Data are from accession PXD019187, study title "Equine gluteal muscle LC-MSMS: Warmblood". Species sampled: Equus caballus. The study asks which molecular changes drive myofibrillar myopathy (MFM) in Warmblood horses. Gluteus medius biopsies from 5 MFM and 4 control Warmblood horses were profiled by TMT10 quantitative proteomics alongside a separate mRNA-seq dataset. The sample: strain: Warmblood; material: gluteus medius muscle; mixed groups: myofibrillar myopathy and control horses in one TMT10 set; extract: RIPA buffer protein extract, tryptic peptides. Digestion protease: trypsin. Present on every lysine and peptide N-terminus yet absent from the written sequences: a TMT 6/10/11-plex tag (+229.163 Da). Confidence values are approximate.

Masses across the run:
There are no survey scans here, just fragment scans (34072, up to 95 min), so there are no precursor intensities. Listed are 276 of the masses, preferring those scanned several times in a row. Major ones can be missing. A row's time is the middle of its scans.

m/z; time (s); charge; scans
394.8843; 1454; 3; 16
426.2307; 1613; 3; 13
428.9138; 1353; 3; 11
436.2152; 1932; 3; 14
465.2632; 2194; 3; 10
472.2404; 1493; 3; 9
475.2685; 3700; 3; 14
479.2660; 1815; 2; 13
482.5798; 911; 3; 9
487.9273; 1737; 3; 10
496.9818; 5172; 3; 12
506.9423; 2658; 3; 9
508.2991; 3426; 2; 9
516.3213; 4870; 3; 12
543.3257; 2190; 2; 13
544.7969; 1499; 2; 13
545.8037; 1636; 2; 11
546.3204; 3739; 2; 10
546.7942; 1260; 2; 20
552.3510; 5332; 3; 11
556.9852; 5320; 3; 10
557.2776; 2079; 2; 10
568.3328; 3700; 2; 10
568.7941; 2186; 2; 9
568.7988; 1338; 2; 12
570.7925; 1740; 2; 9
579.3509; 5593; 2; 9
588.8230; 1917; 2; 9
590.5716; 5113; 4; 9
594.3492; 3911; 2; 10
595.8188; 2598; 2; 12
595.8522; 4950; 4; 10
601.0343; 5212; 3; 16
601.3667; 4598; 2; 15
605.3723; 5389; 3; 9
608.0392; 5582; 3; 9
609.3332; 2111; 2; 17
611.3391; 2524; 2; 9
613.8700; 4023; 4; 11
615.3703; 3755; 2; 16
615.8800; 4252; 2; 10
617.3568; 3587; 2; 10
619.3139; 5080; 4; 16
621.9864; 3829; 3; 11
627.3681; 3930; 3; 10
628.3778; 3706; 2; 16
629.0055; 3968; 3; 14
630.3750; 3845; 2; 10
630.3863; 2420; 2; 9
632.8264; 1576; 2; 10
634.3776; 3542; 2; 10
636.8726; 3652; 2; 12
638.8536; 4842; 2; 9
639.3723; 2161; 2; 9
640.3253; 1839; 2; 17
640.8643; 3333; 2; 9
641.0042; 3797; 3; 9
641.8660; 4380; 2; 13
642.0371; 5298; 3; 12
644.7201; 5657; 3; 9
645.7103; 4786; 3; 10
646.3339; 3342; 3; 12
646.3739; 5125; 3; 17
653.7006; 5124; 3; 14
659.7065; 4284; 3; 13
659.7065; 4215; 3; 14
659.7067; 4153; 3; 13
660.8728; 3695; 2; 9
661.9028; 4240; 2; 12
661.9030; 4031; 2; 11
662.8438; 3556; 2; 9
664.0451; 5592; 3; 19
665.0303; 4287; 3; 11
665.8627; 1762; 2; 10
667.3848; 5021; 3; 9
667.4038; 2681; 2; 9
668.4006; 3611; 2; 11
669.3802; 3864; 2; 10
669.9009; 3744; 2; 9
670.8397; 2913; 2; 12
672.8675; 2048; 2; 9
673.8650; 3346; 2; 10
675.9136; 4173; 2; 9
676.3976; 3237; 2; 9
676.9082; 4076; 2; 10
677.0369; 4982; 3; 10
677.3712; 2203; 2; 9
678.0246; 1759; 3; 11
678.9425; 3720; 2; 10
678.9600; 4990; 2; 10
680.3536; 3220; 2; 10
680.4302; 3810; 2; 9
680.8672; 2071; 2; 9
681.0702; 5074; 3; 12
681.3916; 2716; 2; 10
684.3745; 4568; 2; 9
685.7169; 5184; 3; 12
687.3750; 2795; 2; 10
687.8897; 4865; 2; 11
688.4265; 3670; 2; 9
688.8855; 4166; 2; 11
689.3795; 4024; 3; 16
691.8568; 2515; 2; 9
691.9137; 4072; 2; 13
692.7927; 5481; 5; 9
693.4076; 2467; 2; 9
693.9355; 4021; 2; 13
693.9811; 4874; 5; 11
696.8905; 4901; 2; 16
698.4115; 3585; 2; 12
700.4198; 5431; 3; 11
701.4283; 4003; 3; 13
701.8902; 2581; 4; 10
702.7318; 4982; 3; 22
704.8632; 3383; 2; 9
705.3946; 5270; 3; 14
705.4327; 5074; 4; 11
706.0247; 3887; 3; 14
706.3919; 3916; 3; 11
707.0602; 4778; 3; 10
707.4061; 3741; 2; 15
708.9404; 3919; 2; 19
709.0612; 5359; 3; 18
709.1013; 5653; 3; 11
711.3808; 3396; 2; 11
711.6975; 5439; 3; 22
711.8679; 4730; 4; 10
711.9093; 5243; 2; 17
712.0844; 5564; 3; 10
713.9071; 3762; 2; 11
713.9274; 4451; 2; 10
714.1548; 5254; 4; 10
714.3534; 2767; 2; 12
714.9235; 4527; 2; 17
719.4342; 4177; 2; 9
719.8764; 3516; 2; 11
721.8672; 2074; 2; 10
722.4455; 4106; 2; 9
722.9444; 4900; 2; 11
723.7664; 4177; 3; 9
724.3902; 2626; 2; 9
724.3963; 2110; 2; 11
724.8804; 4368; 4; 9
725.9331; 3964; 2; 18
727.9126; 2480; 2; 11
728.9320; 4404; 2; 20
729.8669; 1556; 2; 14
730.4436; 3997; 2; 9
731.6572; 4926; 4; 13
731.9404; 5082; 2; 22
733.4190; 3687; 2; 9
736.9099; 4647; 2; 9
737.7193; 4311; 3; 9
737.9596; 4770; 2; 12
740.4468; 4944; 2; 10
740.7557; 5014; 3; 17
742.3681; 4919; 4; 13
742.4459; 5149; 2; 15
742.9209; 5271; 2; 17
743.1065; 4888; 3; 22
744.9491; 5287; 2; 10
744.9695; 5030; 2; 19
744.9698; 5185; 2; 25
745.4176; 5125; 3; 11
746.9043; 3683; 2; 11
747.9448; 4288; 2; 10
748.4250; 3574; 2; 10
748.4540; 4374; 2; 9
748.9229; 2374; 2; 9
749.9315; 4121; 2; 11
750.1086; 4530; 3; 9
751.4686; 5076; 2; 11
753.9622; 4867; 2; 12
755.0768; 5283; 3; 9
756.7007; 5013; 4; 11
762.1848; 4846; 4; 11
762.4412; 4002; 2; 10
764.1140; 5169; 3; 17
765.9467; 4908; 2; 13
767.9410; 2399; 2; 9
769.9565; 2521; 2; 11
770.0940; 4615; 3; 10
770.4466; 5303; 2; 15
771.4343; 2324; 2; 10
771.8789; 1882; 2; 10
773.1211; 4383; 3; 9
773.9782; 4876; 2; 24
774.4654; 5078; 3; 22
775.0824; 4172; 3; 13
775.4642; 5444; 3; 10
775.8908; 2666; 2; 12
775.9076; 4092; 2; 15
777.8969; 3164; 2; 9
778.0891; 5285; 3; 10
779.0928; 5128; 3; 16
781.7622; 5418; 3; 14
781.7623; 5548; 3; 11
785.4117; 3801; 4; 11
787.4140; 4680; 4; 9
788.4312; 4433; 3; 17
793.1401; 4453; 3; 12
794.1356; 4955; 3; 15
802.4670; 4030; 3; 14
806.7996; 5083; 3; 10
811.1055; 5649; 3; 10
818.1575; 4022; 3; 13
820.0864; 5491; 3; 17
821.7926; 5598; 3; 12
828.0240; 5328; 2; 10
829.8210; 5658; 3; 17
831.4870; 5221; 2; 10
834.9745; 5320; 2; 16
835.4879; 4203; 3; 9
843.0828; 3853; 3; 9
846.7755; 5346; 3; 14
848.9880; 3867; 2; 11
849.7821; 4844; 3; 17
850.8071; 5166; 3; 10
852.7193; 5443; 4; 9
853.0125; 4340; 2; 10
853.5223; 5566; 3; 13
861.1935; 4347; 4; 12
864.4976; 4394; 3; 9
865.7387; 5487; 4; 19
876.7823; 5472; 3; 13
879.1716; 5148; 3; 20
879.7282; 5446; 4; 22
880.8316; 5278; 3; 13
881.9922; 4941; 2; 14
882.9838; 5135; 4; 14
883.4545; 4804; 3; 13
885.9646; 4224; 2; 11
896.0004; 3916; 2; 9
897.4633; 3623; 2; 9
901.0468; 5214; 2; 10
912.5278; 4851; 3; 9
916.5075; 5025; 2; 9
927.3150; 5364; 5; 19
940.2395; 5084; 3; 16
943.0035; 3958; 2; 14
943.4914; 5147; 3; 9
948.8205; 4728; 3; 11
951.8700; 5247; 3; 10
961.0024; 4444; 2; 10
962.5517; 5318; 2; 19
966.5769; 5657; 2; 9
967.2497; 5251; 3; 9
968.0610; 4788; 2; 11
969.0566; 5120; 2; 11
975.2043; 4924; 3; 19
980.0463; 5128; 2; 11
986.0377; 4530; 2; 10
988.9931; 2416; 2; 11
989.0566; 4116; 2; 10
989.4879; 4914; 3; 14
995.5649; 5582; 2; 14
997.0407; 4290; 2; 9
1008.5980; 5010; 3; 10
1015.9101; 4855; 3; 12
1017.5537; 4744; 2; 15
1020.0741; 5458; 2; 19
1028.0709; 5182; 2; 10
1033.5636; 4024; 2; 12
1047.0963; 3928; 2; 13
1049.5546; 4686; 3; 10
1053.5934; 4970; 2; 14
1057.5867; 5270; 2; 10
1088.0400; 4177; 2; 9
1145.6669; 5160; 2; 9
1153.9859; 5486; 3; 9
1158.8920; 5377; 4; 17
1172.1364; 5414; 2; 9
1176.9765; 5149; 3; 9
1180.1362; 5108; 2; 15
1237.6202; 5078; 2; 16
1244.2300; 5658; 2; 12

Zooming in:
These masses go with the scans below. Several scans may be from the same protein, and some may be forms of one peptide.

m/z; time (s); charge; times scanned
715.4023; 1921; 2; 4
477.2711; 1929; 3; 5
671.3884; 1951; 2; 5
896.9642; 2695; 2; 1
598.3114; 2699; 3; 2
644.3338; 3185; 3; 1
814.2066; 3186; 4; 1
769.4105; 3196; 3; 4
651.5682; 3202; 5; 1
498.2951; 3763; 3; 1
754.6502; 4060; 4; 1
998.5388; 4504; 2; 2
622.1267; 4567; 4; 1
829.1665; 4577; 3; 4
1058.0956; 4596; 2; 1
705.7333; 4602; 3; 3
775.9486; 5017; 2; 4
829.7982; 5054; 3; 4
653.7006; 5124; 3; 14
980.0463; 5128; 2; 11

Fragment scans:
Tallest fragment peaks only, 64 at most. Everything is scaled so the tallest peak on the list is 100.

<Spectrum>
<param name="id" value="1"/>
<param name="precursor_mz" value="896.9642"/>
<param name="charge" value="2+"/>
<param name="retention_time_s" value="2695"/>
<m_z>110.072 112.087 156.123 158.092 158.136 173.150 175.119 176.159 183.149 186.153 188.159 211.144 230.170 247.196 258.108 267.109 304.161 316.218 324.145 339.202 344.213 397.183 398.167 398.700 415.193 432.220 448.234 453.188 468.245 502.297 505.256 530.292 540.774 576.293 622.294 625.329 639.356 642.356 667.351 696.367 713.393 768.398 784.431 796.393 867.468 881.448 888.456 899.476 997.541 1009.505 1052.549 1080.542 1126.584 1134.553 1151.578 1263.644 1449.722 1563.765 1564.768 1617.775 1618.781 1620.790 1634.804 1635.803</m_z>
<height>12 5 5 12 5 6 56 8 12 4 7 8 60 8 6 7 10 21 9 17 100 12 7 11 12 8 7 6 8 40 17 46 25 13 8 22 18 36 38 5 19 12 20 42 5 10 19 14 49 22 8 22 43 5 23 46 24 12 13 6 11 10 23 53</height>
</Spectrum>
Proposed peptide: NWHEVNAAPIQER (prob. 0.99)
Source protein: Myomesin 2 (MYOM2, F7AS17)
Annotated peaks: 175.119 -> y1, 304.161 -> y2, 432.220 -> y3, 642.356 -> y5, 713.393 -> y6, 784.431 -> y7, 997.541 -> y9, 1126.584 -> y10, 1263.644 -> y11, 1449.722 -> y12, 344.213 -> b1, 530.292 -> b2, 667.351 -> b3, 796.393 -> b4, 1009.505 -> b6, 505.256 -> b6++, 1080.542 -> b7, 540.774 -> b7++, 1151.578 -> b8, 576.293 -> b8++, 158.092 -> y1-NH3, 415.193 -> y3-NH3, 625.329 -> y5-NH3, 696.367 -> y6-NH3, 881.448 -> y8-NH3, 1134.553 -> b8-NH3, 316.218 -> a1, 502.297 -> a2, 639.356 -> a3, 768.398 -> a4, 1052.549 -> a7, 888.456 -> parent-NH3++, 183.149 -> int(PI-CO), 211.144 -> int(PI), 258.108 -> int(QE), 267.109 -> int(HE), 324.145 -> int(WH), 339.202 -> int(PIQ), 453.188 -> int(WHE), 468.245 -> int(PIQE), 110.072 -> H immonium, 112.087 -> R-NH3 immonium, 230.170 -> tag ion

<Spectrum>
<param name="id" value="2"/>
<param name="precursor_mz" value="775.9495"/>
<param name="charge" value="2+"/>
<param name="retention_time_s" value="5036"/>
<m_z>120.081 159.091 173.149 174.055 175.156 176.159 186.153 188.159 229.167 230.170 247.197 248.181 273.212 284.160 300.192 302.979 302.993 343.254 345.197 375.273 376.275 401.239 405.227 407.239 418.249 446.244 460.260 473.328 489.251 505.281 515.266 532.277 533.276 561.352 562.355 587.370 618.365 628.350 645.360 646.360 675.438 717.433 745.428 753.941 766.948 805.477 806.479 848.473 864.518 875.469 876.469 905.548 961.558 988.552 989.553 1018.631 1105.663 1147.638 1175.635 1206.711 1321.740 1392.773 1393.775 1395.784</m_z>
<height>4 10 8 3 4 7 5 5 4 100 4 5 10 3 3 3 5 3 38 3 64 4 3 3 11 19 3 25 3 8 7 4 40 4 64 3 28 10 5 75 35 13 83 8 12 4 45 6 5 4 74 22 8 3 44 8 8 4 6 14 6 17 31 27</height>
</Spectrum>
Proposed peptide: DTSLVMLWK (prob. 0.99)
Source protein: Myomesin 2 (MYOM2, F7AS17)
Annotated peaks: 376.275 -> y1, 562.355 -> y2, 675.438 -> y3, 806.479 -> y4, 905.548 -> y5, 1018.631 -> y6, 1105.663 -> y7, 1206.711 -> y8, 345.197 -> b1, 446.244 -> b2, 533.276 -> b3, 646.360 -> b4, 745.428 -> b5, 876.469 -> b6, 989.553 -> b7, 1175.635 -> b8, 515.266 -> b3-H2O, 628.350 -> b4-H2O, 418.249 -> a2, 505.281 -> a3, 618.365 -> a4, 717.433 -> a5, 848.473 -> a6, 961.558 -> a7, 1147.638 -> a8, 766.948 -> parent-H2O++, 300.192 -> int(SLV), 401.239 -> int(TSLV), 159.091 -> W immonium, 230.170 -> tag ion

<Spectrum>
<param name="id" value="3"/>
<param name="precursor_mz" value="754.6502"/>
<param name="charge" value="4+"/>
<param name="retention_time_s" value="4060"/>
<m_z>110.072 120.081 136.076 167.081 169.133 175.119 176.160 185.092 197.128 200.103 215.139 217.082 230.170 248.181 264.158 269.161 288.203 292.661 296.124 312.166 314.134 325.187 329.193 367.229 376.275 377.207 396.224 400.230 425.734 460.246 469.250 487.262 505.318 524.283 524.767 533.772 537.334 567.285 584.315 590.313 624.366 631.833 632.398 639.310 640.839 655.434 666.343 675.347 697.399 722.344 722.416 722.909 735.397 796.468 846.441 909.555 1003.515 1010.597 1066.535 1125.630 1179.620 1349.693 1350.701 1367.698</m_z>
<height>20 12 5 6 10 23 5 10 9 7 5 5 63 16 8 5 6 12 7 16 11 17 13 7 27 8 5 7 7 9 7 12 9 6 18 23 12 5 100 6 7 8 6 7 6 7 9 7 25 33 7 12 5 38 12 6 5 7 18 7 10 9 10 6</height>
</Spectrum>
Proposed peptide: HGLSEPSEITSPVQAQDTIVIPSAPGR (prob. 0.99)
Source protein: Myomesin 2 (MYOM2, F7AS17)
Annotated peaks: 175.119 -> y1, 329.193 -> y3, 400.230 -> y4, 487.262 -> y5, 584.315 -> y6, 292.661 -> y6++, 697.399 -> y7, 796.468 -> y8, 909.555 -> y9, 1010.597 -> y10, 1125.630 -> y11, 367.229 -> b1, 537.334 -> b3, 624.366 -> b4, 377.207 -> b5++, 425.734 -> b6++, 469.250 -> b7++, 1066.535 -> b8, 533.772 -> b8++, 1179.620 -> b9, 590.313 -> b9++, 640.839 -> b10++, 1367.698 -> b11, 846.441 -> b14++, 312.166 -> y3-NH3, 567.285 -> y6-NH3, 735.397 -> b5-H2O, 460.246 -> b7-H2O++, 524.767 -> b8-H2O++, 631.833 -> b10-H2O++, 1349.693 -> b11-H2O, 675.347 -> b11-H2O++, 167.081 -> int(PS-H2O), 169.133 -> int(PV-CO), 185.092 -> int(PS), 197.128 -> int(PV), 200.103 -> int(QA), 215.139 -> int(IT), 217.082 -> int(SE), 296.124 -> int(SEP-H2O), 314.134 -> int(SEP), 325.187 -> int(PVQ), 396.224 -> int(PVQA), 524.283 -> int(PVQAQ), 639.310 -> int(PVQAQD), 110.072 -> H immonium, 230.170 -> tag ion, 1350.701 -> b11-H2O isotope

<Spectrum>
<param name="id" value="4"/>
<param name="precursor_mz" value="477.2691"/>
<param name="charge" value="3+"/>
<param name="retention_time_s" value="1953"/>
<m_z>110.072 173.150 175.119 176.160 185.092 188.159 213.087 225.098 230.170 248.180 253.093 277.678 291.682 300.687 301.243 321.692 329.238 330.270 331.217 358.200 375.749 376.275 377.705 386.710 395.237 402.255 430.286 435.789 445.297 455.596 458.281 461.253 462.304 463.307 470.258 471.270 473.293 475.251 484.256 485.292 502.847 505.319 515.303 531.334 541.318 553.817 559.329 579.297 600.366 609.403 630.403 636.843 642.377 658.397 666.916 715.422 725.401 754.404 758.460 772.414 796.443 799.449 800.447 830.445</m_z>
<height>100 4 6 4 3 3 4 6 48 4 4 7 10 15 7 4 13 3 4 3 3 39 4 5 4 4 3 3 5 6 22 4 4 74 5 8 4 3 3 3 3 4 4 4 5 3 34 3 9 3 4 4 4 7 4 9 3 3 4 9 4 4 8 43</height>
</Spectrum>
Proposed peptide: VETVGDHSK (prob. 0.99)
Source protein: Myomesin 2 (MYOM2, F7AS17)
Annotated peaks: 376.275 -> y1, 463.307 -> y2, 600.366 -> y3, 300.687 -> y3++, 358.200 -> y4++, 772.414 -> y5, 386.710 -> y5++, 329.238 -> b1, 458.281 -> b2, 559.329 -> b3, 658.397 -> b4, 715.422 -> b5, 830.445 -> b6, 484.256 -> b7++, 445.297 -> y2-H2O, 291.682 -> y3-H2O++, 754.404 -> y5-H2O, 377.705 -> y5-H2O++, 541.318 -> b3-H2O, 475.251 -> b7-H2O++, 301.243 -> a1, 430.286 -> a2, 531.334 -> a3, 630.403 -> a4, 471.270 -> parent-H2O+++, 225.098 -> int(HS), 253.093 -> int(DH), 110.072 -> H immonium, 230.170 -> tag ion

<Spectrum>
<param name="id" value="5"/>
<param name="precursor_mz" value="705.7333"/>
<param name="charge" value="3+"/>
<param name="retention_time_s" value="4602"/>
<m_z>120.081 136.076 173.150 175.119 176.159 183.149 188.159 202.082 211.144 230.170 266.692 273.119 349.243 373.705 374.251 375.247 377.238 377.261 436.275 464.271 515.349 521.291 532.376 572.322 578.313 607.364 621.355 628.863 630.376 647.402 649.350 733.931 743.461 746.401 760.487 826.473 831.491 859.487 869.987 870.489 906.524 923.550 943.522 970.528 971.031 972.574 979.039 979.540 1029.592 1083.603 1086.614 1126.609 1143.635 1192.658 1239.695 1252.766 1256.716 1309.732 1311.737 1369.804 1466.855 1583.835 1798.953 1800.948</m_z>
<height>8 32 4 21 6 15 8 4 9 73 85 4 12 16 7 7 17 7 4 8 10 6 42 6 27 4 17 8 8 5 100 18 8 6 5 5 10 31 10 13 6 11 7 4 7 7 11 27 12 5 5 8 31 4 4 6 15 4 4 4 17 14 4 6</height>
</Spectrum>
Proposed peptide: FSGGAPILGYYIDKR (prob. 0.99)
Source protein: Myomesin 2 (MYOM2, F7AS17)
Annotated peaks: 175.119 -> y1, 532.376 -> y2, 266.692 -> y2++, 647.402 -> y3, 760.487 -> y4, 923.550 -> y5, 1086.614 -> y6, 1143.635 -> y7, 572.322 -> y7++, 1256.716 -> y8, 628.863 -> y8++, 1369.804 -> y9, 1466.855 -> y10, 733.931 -> y10++, 826.473 -> y13++, 869.987 -> y14++, 377.238 -> b1, 464.271 -> b2, 521.291 -> b3, 578.313 -> b4, 649.350 -> b5, 746.401 -> b6, 859.487 -> b7, 972.574 -> b8, 1029.592 -> b9, 1192.658 -> b10, 1583.835 -> b13, 515.349 -> y2-NH3, 630.376 -> y3-NH3, 743.461 -> y4-NH3, 906.524 -> y5-NH3, 1126.609 -> y7-NH3, 1239.695 -> y8-NH3, 349.243 -> a1, 436.275 -> a2, 621.355 -> a5, 831.491 -> a7, 183.149 -> int(PI-CO), 202.082 -> int(SGG), 211.144 -> int(PI), 273.119 -> int(SGGA), 120.081 -> F immonium, 136.076 -> Y immonium, 230.170 -> tag ion, 870.489 -> y14++ isotope

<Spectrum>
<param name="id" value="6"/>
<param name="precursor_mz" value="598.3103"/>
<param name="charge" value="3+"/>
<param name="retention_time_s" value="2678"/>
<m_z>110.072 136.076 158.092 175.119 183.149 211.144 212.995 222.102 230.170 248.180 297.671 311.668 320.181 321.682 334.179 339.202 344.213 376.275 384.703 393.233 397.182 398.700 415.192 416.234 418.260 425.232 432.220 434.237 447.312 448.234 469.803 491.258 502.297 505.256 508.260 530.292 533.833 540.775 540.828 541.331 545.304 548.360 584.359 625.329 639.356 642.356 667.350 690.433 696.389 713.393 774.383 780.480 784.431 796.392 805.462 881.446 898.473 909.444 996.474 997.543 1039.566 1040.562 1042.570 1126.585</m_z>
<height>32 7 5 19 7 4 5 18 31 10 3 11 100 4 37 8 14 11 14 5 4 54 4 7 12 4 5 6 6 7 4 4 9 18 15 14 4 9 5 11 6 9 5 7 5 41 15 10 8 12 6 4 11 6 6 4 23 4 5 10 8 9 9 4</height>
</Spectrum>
Same neutral mass as scan 1, in a different charge state and at about the same time. Shared peaks include scan 1's b7++, y1, y3, y5, y6, y7, y9 and y10.
Proposed peptide: NWHEVNAAPIQER (prob. 0.99)
Source protein: Myomesin 2 (MYOM2, F7AS17)
Annotated peaks: 175.119 -> y1, 432.220 -> y3, 545.304 -> y4, 642.356 -> y5, 321.682 -> y5++, 713.393 -> y6, 784.431 -> y7, 898.473 -> y8, 997.543 -> y9, 1126.585 -> y10, 344.213 -> b1, 530.292 -> b2, 667.350 -> b3, 334.179 -> b3++, 796.392 -> b4, 398.700 -> b4++, 448.234 -> b5++, 505.256 -> b6++, 540.775 -> b7++, 158.092 -> y1-NH3, 415.192 -> y3-NH3, 625.329 -> y5-NH3, 881.446 -> y8-NH3, 502.297 -> a2, 639.356 -> a3, 183.149 -> int(PI-CO), 211.144 -> int(PI), 339.202 -> int(PIQ), 110.072 -> H immonium, 230.170 -> tag ion

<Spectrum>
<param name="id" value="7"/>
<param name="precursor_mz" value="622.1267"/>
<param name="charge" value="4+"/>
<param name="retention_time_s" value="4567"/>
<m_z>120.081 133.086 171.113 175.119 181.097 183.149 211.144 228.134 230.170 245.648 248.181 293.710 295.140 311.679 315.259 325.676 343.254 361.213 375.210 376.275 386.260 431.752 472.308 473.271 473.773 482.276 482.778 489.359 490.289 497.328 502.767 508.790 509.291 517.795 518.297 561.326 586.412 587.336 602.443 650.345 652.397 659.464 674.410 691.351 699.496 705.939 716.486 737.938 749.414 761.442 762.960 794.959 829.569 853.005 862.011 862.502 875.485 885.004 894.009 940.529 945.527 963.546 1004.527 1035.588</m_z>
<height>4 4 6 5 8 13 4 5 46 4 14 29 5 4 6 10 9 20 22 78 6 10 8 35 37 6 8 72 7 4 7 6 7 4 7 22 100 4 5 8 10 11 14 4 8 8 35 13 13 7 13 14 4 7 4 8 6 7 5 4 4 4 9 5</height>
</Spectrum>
Proposed peptide: LM[Oxidation]ALSNEIKNPTIPLK (prob. 0.99)
Source protein: Myomesin 2 (MYOM2, F7AS17)
Annotated peaks: 376.275 -> y1, 489.359 -> y2, 586.412 -> y3, 293.710 -> y3++, 699.496 -> y4, 343.254 -> b1, 490.289 -> b2, 561.326 -> b3, 674.410 -> b4, 761.442 -> b5, 875.485 -> b6, 1004.527 -> b7, 737.938 -> b9++, 794.959 -> b10++, 894.009 -> b12++, 497.328 -> b3-CH4SO, 940.529 -> b7-CH4SO, 885.004 -> b12-H2O++, 315.259 -> a1, 183.149 -> int(IP-CO), 211.144 -> int(IP), 472.308 -> int(KN), 230.170 -> tag ion

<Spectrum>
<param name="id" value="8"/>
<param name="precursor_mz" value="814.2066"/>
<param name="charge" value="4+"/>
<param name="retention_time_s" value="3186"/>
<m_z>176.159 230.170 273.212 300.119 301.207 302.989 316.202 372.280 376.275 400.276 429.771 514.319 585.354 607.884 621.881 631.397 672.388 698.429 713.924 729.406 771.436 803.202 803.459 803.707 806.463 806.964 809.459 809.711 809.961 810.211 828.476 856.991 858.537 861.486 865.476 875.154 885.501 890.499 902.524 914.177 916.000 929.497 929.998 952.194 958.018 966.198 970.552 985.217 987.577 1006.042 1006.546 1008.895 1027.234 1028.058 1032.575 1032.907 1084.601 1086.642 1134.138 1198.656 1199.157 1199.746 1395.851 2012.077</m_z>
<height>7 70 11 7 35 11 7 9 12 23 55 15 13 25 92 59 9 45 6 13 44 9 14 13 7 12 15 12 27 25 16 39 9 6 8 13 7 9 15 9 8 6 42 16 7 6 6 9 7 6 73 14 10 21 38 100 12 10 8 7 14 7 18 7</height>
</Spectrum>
Proposed peptide: AVNASGVGKPSDTSEPVLVEARPGTK (prob. 0.99)
Source protein: Myomesin 2 (MYOM2, F7AS17)
Annotated peaks: 376.275 -> y1, 631.397 -> y4, 316.202 -> y4++, 858.537 -> y6, 429.771 -> y6++, 987.577 -> y7, 1086.642 -> y8, 1395.851 -> y11, 698.429 -> y11++, 806.463 -> y13++, 856.991 -> y14++, 958.018 -> y16++, 2012.077 -> y17, 1006.546 -> y17++, 809.459 -> y19+++, 861.486 -> y21+++, 890.499 -> y22+++, 914.177 -> y23+++, 952.194 -> y24+++, 985.217 -> y25+++, 301.207 -> b1, 400.276 -> b2, 514.319 -> b3, 585.354 -> b4, 672.388 -> b5, 729.406 -> b6, 828.476 -> b7, 885.501 -> b8, 621.881 -> b9++, 713.924 -> b11++, 771.436 -> b12++, 865.476 -> b14++, 929.998 -> b15++, 1028.058 -> b17++, 1084.601 -> b18++, 1134.138 -> b19++, 1198.656 -> b20++, 875.154 -> b22+++, 970.552 -> y7-NH3, 273.212 -> a1, 372.280 -> a2, 809.711 -> parent-H2O++++, 809.961 -> parent-NH3++++, 300.119 -> int(PSD), 230.170 -> tag ion, 806.964 -> y13++ isotope, 810.211 -> parent-NH3++++ isotope, 1199.157 -> b20++ isotope

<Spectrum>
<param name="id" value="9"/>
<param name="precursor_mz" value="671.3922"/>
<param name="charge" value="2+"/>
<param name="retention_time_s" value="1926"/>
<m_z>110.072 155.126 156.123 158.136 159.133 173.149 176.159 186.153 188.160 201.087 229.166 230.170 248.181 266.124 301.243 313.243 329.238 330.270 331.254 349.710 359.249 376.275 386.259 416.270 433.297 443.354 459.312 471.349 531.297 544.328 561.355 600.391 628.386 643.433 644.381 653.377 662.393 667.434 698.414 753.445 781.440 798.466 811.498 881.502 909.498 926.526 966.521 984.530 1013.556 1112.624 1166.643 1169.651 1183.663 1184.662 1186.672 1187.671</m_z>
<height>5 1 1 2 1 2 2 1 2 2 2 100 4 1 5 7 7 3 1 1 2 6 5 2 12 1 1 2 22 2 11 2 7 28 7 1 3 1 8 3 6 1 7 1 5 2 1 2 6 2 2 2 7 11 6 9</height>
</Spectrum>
Proposed peptide: VSDLHQGK (prob. 0.99)
Source protein: Myomesin 2 (MYOM2, F7AS17)
Annotated peaks: 376.275 -> y1, 433.297 -> y2, 561.355 -> y3, 698.414 -> y4, 349.710 -> y4++, 811.498 -> y5, 926.526 -> y6, 1013.556 -> y7, 329.238 -> b1, 416.270 -> b2, 531.297 -> b3, 644.381 -> b4, 781.440 -> b5, 909.498 -> b6, 966.521 -> b7, 359.249 -> y1-NH3, 544.328 -> y3-NH3, 301.243 -> a1, 753.445 -> a5, 881.502 -> a6, 662.393 -> parent-H2O++, 110.072 -> H immonium, 230.170 -> tag ion

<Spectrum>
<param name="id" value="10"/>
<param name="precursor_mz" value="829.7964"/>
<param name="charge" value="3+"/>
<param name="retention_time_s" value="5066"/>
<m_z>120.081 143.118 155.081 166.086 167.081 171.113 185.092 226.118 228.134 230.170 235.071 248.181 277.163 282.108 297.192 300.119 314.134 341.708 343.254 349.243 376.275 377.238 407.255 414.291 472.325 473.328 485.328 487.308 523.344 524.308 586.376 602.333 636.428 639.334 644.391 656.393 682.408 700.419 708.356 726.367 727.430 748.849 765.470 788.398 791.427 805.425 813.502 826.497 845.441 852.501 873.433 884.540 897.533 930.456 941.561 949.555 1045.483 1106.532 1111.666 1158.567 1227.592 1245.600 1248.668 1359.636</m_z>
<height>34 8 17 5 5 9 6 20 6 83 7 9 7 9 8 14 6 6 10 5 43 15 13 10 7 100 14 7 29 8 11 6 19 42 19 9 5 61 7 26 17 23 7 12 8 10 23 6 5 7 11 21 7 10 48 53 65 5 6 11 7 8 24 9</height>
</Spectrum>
Proposed peptide: IAATNLAGIGQPSDPSELFK (prob. 0.99)
Source protein: Myomesin 2 (MYOM2, F7AS17)
Annotated peaks: 376.275 -> y1, 523.344 -> y2, 636.428 -> y3, 765.470 -> y4, 852.501 -> y5, 949.555 -> y6, 1248.668 -> y9, 343.254 -> b1, 414.291 -> b2, 485.328 -> b3, 586.376 -> b4, 700.419 -> b5, 813.502 -> b6, 884.540 -> b7, 941.561 -> b8, 1111.666 -> b10, 682.408 -> b5-H2O, 228.134 -> int(GIG), 282.108 -> int(PSD-H2O), 300.119 -> int(PSD), 314.134 -> int(PSE), 120.081 -> F immonium, 230.170 -> tag ion

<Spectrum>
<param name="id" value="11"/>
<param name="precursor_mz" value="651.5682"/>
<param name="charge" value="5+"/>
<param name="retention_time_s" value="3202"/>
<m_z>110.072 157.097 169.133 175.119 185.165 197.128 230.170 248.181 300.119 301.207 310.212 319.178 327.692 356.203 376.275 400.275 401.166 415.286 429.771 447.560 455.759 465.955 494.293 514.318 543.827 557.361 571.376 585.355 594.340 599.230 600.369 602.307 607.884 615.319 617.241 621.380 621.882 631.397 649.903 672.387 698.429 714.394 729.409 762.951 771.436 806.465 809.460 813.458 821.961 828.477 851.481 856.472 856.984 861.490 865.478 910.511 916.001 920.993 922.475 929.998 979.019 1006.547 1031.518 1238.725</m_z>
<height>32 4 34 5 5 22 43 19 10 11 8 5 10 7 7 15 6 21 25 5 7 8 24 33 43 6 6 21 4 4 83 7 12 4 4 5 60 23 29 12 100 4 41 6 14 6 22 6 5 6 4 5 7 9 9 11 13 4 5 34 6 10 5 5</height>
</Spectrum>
Same neutral mass as scan 8, in a different charge state and at about the same time. Recurring here: that scan's y4, y6++, y11++, y13++, y14++, y17++, y19+++ and y21+++.
Proposed peptide: AVNASGVGKPSDTSEPVLVEARPGTK (prob. 0.99)
Source protein: Myomesin 2 (MYOM2, F7AS17)
Annotated peaks: 376.275 -> y1, 631.397 -> y4, 429.771 -> y6++, 494.293 -> y7++, 543.827 -> y8++, 600.369 -> y9++, 649.903 -> y10++, 698.429 -> y11++, 465.955 -> y11+++, 762.951 -> y12++, 806.465 -> y13++, 856.984 -> y14++, 1006.547 -> y17++, 809.460 -> y19+++, 861.490 -> y21+++, 301.207 -> b1, 400.275 -> b2, 514.318 -> b3, 585.355 -> b4, 672.387 -> b5, 729.409 -> b6, 828.477 -> b7, 621.882 -> b9++, 771.436 -> b12++, 821.961 -> b13++, 865.478 -> b14++, 929.998 -> b15++, 856.472 -> b14-H2O++, 920.993 -> b15-H2O++, 557.361 -> a4, 157.097 -> int(GV), 169.133 -> int(PV-CO), 197.128 -> int(PV), 300.119 -> int(PSD), 310.212 -> int(PVL), 401.166 -> int(PSDT), 415.286 -> int(GK), 571.376 -> int(GVGK), 617.241 -> int(PSDTSE), 230.170 -> tag ion

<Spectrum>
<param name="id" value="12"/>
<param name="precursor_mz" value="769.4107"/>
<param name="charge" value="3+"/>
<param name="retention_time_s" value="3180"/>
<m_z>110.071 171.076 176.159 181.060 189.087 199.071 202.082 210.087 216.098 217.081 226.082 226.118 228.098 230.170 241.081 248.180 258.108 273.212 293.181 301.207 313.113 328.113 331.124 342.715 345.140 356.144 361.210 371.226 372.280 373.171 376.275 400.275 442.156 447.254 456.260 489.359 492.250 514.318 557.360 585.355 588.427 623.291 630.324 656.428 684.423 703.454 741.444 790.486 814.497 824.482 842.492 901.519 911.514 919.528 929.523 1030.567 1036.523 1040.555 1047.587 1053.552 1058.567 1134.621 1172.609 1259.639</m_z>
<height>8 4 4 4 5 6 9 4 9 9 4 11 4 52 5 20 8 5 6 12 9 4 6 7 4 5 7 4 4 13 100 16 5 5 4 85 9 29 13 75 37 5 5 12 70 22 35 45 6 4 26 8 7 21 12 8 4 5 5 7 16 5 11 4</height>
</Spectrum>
Proposed peptide: AVNAVGTSENSQESDVIK (prob. 0.99)
Source protein: Myomesin 2 (MYOM2, F7AS17)
Annotated peaks: 376.275 -> y1, 489.359 -> y2, 588.427 -> y3, 703.454 -> y4, 790.486 -> y5, 919.528 -> y6, 1047.587 -> y7, 1134.621 -> y8, 301.207 -> b1, 400.275 -> b2, 514.318 -> b3, 585.355 -> b4, 684.423 -> b5, 741.444 -> b6, 842.492 -> b7, 929.523 -> b8, 1058.567 -> b9, 1172.609 -> b10, 1259.639 -> b11, 901.519 -> y6-H2O, 1030.567 -> y7-NH3, 824.482 -> b7-H2O, 911.514 -> b8-H2O, 1040.555 -> b9-H2O, 273.212 -> a1, 372.280 -> a2, 557.360 -> a4, 656.428 -> a5, 814.497 -> a7, 171.076 -> int(TS-H2O), 189.087 -> int(TS), 199.071 -> int(SE-H2O), 202.082 -> int(NS), 216.098 -> int(SQ), 217.081 -> int(SE), 258.108 -> int(QE), 313.113 -> int(SEN-H2O), 331.124 -> int(SEN), 345.140 -> int(SQE), 230.170 -> tag ion

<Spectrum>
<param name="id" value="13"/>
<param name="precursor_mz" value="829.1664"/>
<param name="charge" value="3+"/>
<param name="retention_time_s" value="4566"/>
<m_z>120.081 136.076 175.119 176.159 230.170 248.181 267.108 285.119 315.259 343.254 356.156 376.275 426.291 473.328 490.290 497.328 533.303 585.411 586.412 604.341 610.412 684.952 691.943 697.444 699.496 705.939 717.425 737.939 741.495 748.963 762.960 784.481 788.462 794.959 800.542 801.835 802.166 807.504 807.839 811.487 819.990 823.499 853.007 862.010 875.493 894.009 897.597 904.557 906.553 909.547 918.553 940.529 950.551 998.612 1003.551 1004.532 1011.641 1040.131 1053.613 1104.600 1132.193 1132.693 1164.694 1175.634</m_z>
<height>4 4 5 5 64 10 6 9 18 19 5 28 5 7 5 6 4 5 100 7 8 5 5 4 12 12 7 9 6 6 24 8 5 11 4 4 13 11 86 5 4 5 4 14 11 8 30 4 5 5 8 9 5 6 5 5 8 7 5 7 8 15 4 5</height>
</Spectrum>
The same neutral mass as scan 7, in a different charge state and at about the same time. The peaks in common include scan 7's b6, b7, b9++, b10++, b12++, y1, y3 and y4.
Proposed peptide: LM[Oxidation]ALSNEIKNPTIPLK (prob. 0.99)
Source protein: Myomesin 2 (MYOM2, F7AS17)
Annotated peaks: 376.275 -> y1, 586.412 -> y3, 699.496 -> y4, 800.542 -> y5, 897.597 -> y6, 1011.641 -> y7, 684.952 -> y8++, 741.495 -> y9++, 906.553 -> y12++, 998.612 -> y14++, 343.254 -> b1, 490.290 -> b2, 875.493 -> b6, 1004.532 -> b7, 737.939 -> b9++, 794.959 -> b10++, 894.009 -> b12++, 950.551 -> b13++, 426.291 -> b2-CH4SO, 497.328 -> b3-CH4SO, 610.412 -> b4-CH4SO, 697.444 -> b5-CH4SO, 811.487 -> b6-CH4SO, 940.529 -> b7-CH4SO, 1053.613 -> b8-CH4SO, 315.259 -> a1, 807.839 -> parent-CH4SO+++, 823.499 -> parent-NH3+++, 230.170 -> tag ion

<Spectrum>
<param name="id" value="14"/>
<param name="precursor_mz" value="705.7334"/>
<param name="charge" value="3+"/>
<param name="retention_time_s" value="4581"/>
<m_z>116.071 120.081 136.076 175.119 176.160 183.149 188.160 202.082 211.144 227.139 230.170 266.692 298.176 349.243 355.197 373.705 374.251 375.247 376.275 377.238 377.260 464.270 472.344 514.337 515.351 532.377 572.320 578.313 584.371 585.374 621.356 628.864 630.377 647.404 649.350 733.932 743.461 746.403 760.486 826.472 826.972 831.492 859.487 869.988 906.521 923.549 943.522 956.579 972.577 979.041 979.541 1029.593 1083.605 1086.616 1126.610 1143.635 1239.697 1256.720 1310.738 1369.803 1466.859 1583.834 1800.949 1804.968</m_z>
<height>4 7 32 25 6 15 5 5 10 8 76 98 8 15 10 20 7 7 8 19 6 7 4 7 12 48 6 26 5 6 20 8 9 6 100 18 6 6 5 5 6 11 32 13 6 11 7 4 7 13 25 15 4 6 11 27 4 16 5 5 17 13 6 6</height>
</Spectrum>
The same precursor as scan 5 and at about the same time. Recurring here: scan 5's y7++, y8, y8++, y9, y10, y10++, y13++ and y14++.
Proposed peptide: FSGGAPILGYYIDKR (prob. 0.99)
Source protein: Myomesin 2 (MYOM2, F7AS17)
Annotated peaks: 175.119 -> y1, 532.377 -> y2, 266.692 -> y2++, 647.404 -> y3, 760.486 -> y4, 923.549 -> y5, 1086.616 -> y6, 1143.635 -> y7, 572.320 -> y7++, 1256.720 -> y8, 628.864 -> y8++, 1369.803 -> y9, 1466.859 -> y10, 733.932 -> y10++, 826.472 -> y13++, 869.988 -> y14++, 377.238 -> b1, 464.270 -> b2, 578.313 -> b4, 649.350 -> b5, 746.403 -> b6, 859.487 -> b7, 972.577 -> b8, 1029.593 -> b9, 1583.834 -> b13, 515.351 -> y2-NH3, 630.377 -> y3-NH3, 743.461 -> y4-NH3, 906.521 -> y5-NH3, 1126.610 -> y7-NH3, 1239.697 -> y8-NH3, 349.243 -> a1, 621.356 -> a5, 831.492 -> a7, 183.149 -> int(PI-CO), 202.082 -> int(SGG), 211.144 -> int(PI), 120.081 -> F immonium, 136.076 -> Y immonium, 230.170 -> tag ion, 826.972 -> y13++ isotope

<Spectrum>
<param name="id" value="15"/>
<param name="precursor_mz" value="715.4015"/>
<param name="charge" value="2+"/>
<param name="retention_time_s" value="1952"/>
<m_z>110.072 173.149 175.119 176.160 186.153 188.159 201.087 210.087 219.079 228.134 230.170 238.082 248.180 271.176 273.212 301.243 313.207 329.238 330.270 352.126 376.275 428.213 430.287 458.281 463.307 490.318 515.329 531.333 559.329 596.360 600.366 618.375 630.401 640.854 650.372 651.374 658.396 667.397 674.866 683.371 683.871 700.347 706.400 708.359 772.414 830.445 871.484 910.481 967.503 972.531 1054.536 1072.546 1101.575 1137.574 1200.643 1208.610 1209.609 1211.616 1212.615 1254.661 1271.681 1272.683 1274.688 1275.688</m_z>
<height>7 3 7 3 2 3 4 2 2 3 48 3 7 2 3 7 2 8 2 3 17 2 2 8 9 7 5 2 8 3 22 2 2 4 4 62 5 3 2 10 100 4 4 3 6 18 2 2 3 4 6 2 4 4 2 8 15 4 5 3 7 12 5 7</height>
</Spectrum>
Same neutral mass as scan 4, in a different charge state and at about the same time. The peaks in common include that scan's b2, b3, b4, b6, y1, y2, y3 and y5.
Proposed peptide: VETVGDHSK (prob. 0.99)
Source protein: Myomesin 2 (MYOM2, F7AS17)
Annotated peaks: 376.275 -> y1, 463.307 -> y2, 600.366 -> y3, 772.414 -> y5, 871.484 -> y6, 972.531 -> y7, 1101.575 -> y8, 329.238 -> b1, 458.281 -> b2, 559.329 -> b3, 658.396 -> b4, 830.445 -> b6, 967.503 -> b7, 1054.536 -> b8, 301.243 -> a1, 430.287 -> a2, 531.333 -> a3, 630.401 -> a4, 706.400 -> parent-H2O++, 110.072 -> H immonium, 230.170 -> tag ion

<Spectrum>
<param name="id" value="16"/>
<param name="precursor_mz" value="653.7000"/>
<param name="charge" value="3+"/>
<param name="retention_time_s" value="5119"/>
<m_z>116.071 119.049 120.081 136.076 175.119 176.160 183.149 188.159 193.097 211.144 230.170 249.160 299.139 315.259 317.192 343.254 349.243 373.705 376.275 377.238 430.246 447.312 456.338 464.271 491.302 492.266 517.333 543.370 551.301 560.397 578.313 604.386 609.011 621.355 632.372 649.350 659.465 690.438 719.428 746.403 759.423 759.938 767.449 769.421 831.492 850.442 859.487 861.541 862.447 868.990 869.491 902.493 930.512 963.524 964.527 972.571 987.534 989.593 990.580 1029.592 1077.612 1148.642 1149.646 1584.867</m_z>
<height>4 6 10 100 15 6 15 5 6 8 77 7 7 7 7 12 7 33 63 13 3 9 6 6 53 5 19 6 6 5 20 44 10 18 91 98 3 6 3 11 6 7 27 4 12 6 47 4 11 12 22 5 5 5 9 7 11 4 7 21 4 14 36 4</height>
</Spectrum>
Relative to scan 5, this peptide measures about 156.10 Da lighter. Recurring here: that scan's b1, b2, b4, b5, b6, b7, b8 and b9. Shifted by that mass: scan 5's y2 to 376.275 (y1 here), y3 to 491.302 (y2 here), y4 to 604.386 (y3 here), y5 to 767.449 (y4 here), y6 to 930.512 (y5 here).
Proposed peptide: FSGGAPILGYYIDK (prob. 0.99)
Source protein: Myomesin 2 (MYOM2, F7AS17)
Annotated peaks: 376.275 -> y1, 491.302 -> y2, 604.386 -> y3, 767.449 -> y4, 930.512 -> y5, 987.534 -> y6, 377.238 -> b1, 464.271 -> b2, 578.313 -> b4, 649.350 -> b5, 746.403 -> b6, 859.487 -> b7, 972.571 -> b8, 1029.592 -> b9, 349.243 -> a1, 621.355 -> a5, 831.492 -> a7, 183.149 -> int(PI-CO), 211.144 -> int(PI), 120.081 -> F immonium, 136.076 -> Y immonium, 230.170 -> tag ion

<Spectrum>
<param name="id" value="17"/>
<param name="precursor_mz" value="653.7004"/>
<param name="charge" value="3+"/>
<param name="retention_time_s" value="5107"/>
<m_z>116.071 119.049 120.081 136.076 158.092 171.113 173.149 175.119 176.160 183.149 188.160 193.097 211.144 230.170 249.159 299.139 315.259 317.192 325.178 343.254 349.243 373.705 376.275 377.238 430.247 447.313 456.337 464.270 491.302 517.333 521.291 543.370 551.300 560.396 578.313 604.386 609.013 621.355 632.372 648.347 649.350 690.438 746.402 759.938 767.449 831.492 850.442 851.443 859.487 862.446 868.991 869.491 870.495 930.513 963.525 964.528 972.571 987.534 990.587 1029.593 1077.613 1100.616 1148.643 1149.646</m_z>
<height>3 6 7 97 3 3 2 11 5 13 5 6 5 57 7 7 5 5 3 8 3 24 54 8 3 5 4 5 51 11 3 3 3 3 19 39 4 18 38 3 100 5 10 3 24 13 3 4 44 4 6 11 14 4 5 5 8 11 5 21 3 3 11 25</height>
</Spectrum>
The same precursor as scan 16 and at about the same time. Shared peaks include that scan's b8, b9, y1, y2, y3, y4, y5 and y6.
Proposed peptide: FSGGAPILGYYIDK (prob. 0.99)
Source protein: Myomesin 2 (MYOM2, F7AS17)
Annotated peaks: 376.275 -> y1, 491.302 -> y2, 604.386 -> y3, 767.449 -> y4, 930.513 -> y5, 987.534 -> y6, 1100.616 -> y7, 377.238 -> b1, 464.270 -> b2, 521.291 -> b3, 578.313 -> b4, 649.350 -> b5, 746.402 -> b6, 859.487 -> b7, 972.571 -> b8, 1029.593 -> b9, 349.243 -> a1, 621.355 -> a5, 831.492 -> a7, 171.113 -> int(LG), 183.149 -> int(PI-CO), 211.144 -> int(PI), 120.081 -> F immonium, 136.076 -> Y immonium, 230.170 -> tag ion

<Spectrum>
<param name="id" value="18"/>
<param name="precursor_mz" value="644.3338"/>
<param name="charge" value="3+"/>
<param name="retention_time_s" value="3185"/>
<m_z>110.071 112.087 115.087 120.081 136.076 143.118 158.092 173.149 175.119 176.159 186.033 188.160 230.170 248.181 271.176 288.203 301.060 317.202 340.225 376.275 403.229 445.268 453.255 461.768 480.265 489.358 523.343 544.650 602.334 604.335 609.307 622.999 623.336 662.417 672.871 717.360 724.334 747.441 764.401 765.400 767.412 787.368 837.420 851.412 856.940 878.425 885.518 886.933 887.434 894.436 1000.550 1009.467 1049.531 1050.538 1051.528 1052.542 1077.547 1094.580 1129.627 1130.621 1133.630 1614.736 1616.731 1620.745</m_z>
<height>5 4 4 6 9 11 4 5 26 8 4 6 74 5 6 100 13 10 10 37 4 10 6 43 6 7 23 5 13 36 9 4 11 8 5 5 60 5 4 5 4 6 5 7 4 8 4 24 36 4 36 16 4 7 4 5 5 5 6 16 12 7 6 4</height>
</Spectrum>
Proposed peptide: SYEDIGDNERFK (prob. 0.99)
Source protein: Myomesin 2 (MYOM2, F7AS17)
Annotated peaks: 376.275 -> y1, 523.343 -> y2, 340.225 -> y3++, 461.768 -> y5++, 1094.580 -> y7, 604.335 -> y8++, 317.202 -> b1, 480.265 -> b2, 609.307 -> b3, 724.334 -> b4, 837.420 -> b5, 894.436 -> b6, 1009.467 -> b7, 662.417 -> y3-NH3, 453.255 -> y5-NH3++, 1077.547 -> y7-NH3, 717.360 -> y10-H2O++, 112.087 -> R-NH3 immonium, 120.081 -> F immonium, 136.076 -> Y immonium, 230.170 -> tag ion

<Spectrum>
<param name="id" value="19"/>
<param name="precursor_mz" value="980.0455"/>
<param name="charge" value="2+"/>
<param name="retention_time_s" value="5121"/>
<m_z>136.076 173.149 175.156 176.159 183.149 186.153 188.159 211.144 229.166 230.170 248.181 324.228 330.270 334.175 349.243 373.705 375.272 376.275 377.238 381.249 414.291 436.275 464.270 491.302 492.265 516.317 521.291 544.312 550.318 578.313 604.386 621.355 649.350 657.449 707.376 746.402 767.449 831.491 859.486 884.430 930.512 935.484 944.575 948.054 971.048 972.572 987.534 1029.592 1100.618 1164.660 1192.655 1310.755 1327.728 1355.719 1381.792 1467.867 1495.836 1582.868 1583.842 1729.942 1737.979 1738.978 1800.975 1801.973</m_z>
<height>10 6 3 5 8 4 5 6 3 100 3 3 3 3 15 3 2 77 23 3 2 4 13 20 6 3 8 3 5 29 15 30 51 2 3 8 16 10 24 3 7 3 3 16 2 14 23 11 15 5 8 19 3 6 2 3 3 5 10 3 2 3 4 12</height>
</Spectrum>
The same neutral mass as scan 16, at another charge and at about the same time. Shared peaks include that scan's b8, b9, y1, y2, y3, y4, y5 and y6.
Proposed peptide: FSGGAPILGYYIDK (prob. 0.99)
Source protein: Myomesin 2 (MYOM2, F7AS17)
Annotated peaks: 376.275 -> y1, 491.302 -> y2, 604.386 -> y3, 767.449 -> y4, 930.512 -> y5, 987.534 -> y6, 1100.618 -> y7, 1310.755 -> y9, 1381.792 -> y10, 1495.836 -> y12, 1582.868 -> y13, 377.238 -> b1, 464.270 -> b2, 521.291 -> b3, 578.313 -> b4, 649.350 -> b5, 746.402 -> b6, 859.486 -> b7, 972.572 -> b8, 1029.592 -> b9, 1192.655 -> b10, 1355.719 -> b11, 1583.842 -> b13, 349.243 -> a1, 436.275 -> a2, 550.318 -> a4, 621.355 -> a5, 831.491 -> a7, 944.575 -> a8, 1164.660 -> a10, 1327.728 -> a11, 971.048 -> parent-H2O++, 183.149 -> int(PI-CO), 211.144 -> int(PI), 324.228 -> int(PIL), 334.175 -> int(LGY), 381.249 -> int(PILG), 544.312 -> int(PILGY), 707.376 -> int(PILGYY), 136.076 -> Y immonium, 230.170 -> tag ion

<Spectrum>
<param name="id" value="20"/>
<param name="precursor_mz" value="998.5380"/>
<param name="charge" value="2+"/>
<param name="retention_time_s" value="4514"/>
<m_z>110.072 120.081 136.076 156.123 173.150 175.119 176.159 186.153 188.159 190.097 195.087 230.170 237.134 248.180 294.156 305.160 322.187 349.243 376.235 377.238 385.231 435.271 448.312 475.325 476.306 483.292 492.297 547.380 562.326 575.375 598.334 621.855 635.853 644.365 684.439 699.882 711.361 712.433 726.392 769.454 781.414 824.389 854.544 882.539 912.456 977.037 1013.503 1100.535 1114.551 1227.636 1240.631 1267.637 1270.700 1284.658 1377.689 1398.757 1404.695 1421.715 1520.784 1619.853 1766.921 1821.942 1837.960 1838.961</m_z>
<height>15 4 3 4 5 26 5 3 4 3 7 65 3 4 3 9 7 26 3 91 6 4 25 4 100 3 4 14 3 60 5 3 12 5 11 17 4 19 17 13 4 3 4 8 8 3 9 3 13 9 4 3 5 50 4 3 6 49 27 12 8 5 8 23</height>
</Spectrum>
Proposed peptide: FVVHGLTTGEQYIFR (prob. 0.99)
Source protein: Myomesin 2 (MYOM2, F7AS17)
Annotated peaks: 175.119 -> y1, 322.187 -> y2, 435.271 -> y3, 598.334 -> y4, 726.392 -> y5, 912.456 -> y7, 1013.503 -> y8, 1114.551 -> y9, 1227.636 -> y10, 1284.658 -> y11, 1421.715 -> y12, 711.361 -> y12++, 1520.784 -> y13, 1619.853 -> y14, 377.238 -> b1, 476.306 -> b2, 575.375 -> b3, 712.433 -> b4, 769.454 -> b5, 882.539 -> b6, 492.297 -> b7++, 1270.700 -> b10, 635.853 -> b10++, 1398.757 -> b11, 699.882 -> b11++, 781.414 -> b12++, 305.160 -> y2-NH3, 1267.637 -> y11-NH3, 1404.695 -> y12-NH3, 483.292 -> b7-H2O++, 562.326 -> b9-H2O++, 349.243 -> a1, 448.312 -> a2, 547.380 -> a3, 684.439 -> a4, 854.544 -> a6, 195.087 -> int(HG), 237.134 -> int(VH), 294.156 -> int(VHG), 110.072 -> H immonium, 120.081 -> F immonium, 136.076 -> Y immonium, 230.170 -> tag ion

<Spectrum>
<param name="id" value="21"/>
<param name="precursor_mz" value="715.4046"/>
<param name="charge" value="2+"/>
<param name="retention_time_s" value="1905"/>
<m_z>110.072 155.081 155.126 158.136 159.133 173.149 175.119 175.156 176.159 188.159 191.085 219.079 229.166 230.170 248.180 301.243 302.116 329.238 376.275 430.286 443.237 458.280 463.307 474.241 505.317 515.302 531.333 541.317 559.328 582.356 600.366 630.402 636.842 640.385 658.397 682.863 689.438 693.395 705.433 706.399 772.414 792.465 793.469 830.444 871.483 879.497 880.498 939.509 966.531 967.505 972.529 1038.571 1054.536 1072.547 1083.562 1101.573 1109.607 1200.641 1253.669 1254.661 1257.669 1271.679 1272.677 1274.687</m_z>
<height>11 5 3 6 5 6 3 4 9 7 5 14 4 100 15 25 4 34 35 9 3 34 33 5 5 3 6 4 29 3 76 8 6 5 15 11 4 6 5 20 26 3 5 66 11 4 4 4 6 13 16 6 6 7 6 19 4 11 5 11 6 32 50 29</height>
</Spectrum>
The same precursor as scan 15. Shared peaks include scan 15's b8, y1, y2, y3, y5, y6, y7 and y8.
Proposed peptide: VETVGDHSK (prob. 0.99)
Source protein: Myomesin 2 (MYOM2, F7AS17)
Annotated peaks: 376.275 -> y1, 463.307 -> y2, 600.366 -> y3, 772.414 -> y5, 871.483 -> y6, 972.529 -> y7, 1101.573 -> y8, 329.238 -> b1, 458.280 -> b2, 559.328 -> b3, 658.397 -> b4, 830.444 -> b6, 967.505 -> b7, 1054.536 -> b8, 582.356 -> y3-H2O, 1083.562 -> y8-H2O, 541.317 -> b3-H2O, 640.385 -> b4-H2O, 301.243 -> a1, 430.286 -> a2, 531.333 -> a3, 630.402 -> a4, 939.509 -> a7, 706.399 -> parent-H2O++, 110.072 -> H immonium, 230.170 -> tag ion

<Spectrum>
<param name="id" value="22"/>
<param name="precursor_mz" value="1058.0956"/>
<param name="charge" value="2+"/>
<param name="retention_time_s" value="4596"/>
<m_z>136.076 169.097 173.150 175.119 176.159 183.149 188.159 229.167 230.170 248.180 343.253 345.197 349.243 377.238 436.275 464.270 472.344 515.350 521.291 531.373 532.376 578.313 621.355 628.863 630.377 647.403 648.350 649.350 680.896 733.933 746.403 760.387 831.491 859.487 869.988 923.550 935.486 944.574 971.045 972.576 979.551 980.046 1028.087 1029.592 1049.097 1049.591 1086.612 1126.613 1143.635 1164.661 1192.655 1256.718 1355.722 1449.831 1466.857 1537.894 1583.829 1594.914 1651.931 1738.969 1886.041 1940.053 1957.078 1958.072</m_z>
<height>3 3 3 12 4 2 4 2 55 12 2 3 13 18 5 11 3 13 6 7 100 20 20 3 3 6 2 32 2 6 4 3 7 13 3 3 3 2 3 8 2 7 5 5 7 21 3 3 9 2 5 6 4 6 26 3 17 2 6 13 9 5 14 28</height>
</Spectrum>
The same neutral mass as scan 5, at another charge and at about the same time. Recurring here: scan 5's y5, y6, y7, y8, y8++, y10, y10++ and y14++.
Proposed peptide: FSGGAPILGYYIDKR (prob. 0.99)
Source protein: Myomesin 2 (MYOM2, F7AS17)
Annotated peaks: 175.119 -> y1, 532.376 -> y2, 647.403 -> y3, 923.550 -> y5, 1086.612 -> y6, 1143.635 -> y7, 1256.718 -> y8, 628.863 -> y8++, 1466.857 -> y10, 733.933 -> y10++, 1537.894 -> y11, 1594.914 -> y12, 1651.931 -> y13, 1738.969 -> y14, 869.988 -> y14++, 377.238 -> b1, 464.270 -> b2, 521.291 -> b3, 578.313 -> b4, 649.350 -> b5, 746.403 -> b6, 859.487 -> b7, 972.576 -> b8, 1029.592 -> b9, 1192.655 -> b10, 1355.722 -> b11, 1583.829 -> b13, 971.045 -> b14++, 515.350 -> y2-NH3, 630.377 -> y3-NH3, 1126.613 -> y7-NH3, 1449.831 -> y10-NH3, 349.243 -> a1, 436.275 -> a2, 621.355 -> a5, 831.491 -> a7, 944.574 -> a8, 1164.661 -> a10, 1049.097 -> parent-H2O++, 1049.591 -> parent-NH3++, 169.097 -> int(AP), 136.076 -> Y immonium, 230.170 -> tag ion

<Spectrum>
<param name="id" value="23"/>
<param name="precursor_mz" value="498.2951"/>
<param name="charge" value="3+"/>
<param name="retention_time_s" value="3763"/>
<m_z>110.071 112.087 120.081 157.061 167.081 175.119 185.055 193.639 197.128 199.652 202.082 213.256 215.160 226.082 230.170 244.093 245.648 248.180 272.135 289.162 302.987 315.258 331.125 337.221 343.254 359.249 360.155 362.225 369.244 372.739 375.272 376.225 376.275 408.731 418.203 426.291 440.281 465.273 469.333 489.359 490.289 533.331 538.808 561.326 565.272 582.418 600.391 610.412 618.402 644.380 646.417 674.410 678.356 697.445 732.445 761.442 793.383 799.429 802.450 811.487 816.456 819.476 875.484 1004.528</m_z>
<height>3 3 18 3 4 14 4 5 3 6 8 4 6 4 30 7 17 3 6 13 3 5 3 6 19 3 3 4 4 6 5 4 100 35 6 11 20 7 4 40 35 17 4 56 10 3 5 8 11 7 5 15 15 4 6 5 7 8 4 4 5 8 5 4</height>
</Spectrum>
Relative to scan 13, the neutral mass is about 992.61 Da lighter. The peaks in common include scan 13's b1, b2, b6, b7 and y1.
Proposed peptide: LM[Oxidation]ALSNEIK (prob. 0.99)
Source protein: Myomesin 2 (MYOM2, F7AS17)
Annotated peaks: 376.275 -> y1, 489.359 -> y2, 618.402 -> y3, 732.445 -> y4, 819.476 -> y5, 343.254 -> b1, 490.289 -> b2, 561.326 -> b3, 674.410 -> b4, 761.442 -> b5, 875.484 -> b6, 1004.528 -> b7, 359.249 -> y1-NH3, 600.391 -> y3-H2O, 802.450 -> y5-NH3, 426.291 -> b2-CH4SO, 610.412 -> b4-CH4SO, 697.445 -> b5-CH4SO, 811.487 -> b6-CH4SO, 315.258 -> a1, 533.331 -> a3, 646.417 -> a4, 202.082 -> int(SN), 226.082 -> int(NE-H2O), 244.093 -> int(NE), 331.125 -> int(SNE), 230.170 -> tag ion
Probably co-isolated: RAPFDLFENR [z=3] - 175.119 -> y1, 289.162 -> y2, 418.203 -> y3, 565.272 -> y4, 678.356 -> y5, 793.383 -> y6, 816.456 -> b5

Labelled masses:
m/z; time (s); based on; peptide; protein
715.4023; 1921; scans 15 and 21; VETVGDHSK; MYOM2
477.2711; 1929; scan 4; VETVGDHSK; MYOM2
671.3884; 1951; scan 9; VSDLHQGK; MYOM2
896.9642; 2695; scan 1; NWHEVNAAPIQER; MYOM2
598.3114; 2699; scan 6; NWHEVNAAPIQER; MYOM2
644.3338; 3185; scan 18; SYEDIGDNERFK; MYOM2
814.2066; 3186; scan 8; AVNASGVGKPSDTSEPVLVEARPGTK; MYOM2
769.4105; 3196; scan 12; AVNAVGTSENSQESDVIK; MYOM2
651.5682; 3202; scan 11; AVNASGVGKPSDTSEPVLVEARPGTK; MYOM2
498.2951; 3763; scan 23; LM[Oxidation]ALSNEIK; MYOM2
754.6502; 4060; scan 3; HGLSEPSEITSPVQAQDTIVIPSAPGR; MYOM2
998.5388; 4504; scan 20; FVVHGLTTGEQYIFR; MYOM2
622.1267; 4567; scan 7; LM[Oxidation]ALSNEIKNPTIPLK; MYOM2
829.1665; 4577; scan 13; LM[Oxidation]ALSNEIKNPTIPLK; MYOM2
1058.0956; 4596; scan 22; FSGGAPILGYYIDKR; MYOM2
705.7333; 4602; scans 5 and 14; FSGGAPILGYYIDKR; MYOM2
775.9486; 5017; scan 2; DTSLVMLWK; MYOM2
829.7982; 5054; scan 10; IAATNLAGIGQPSDPSELFK; MYOM2
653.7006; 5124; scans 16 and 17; FSGGAPILGYYIDK; MYOM2
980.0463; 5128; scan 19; FSGGAPILGYYIDK; MYOM2

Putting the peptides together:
- Scans 1, 2, 3, 4, 5, 6, 7, 8, 9, 10, 11, 12, 13, 14, 15, 16, 17, 18, 19, 20, 21, 22 and 23: 14 peptides of Myomesin 2 (MYOM2, F7AS17). These scans cover residues 591-617, 669-683, 686-703, 736-750, 756-768, 785-804, 826-834, 874-881, 889-914, 946-966 and 1004-1019 of its 1488 residues.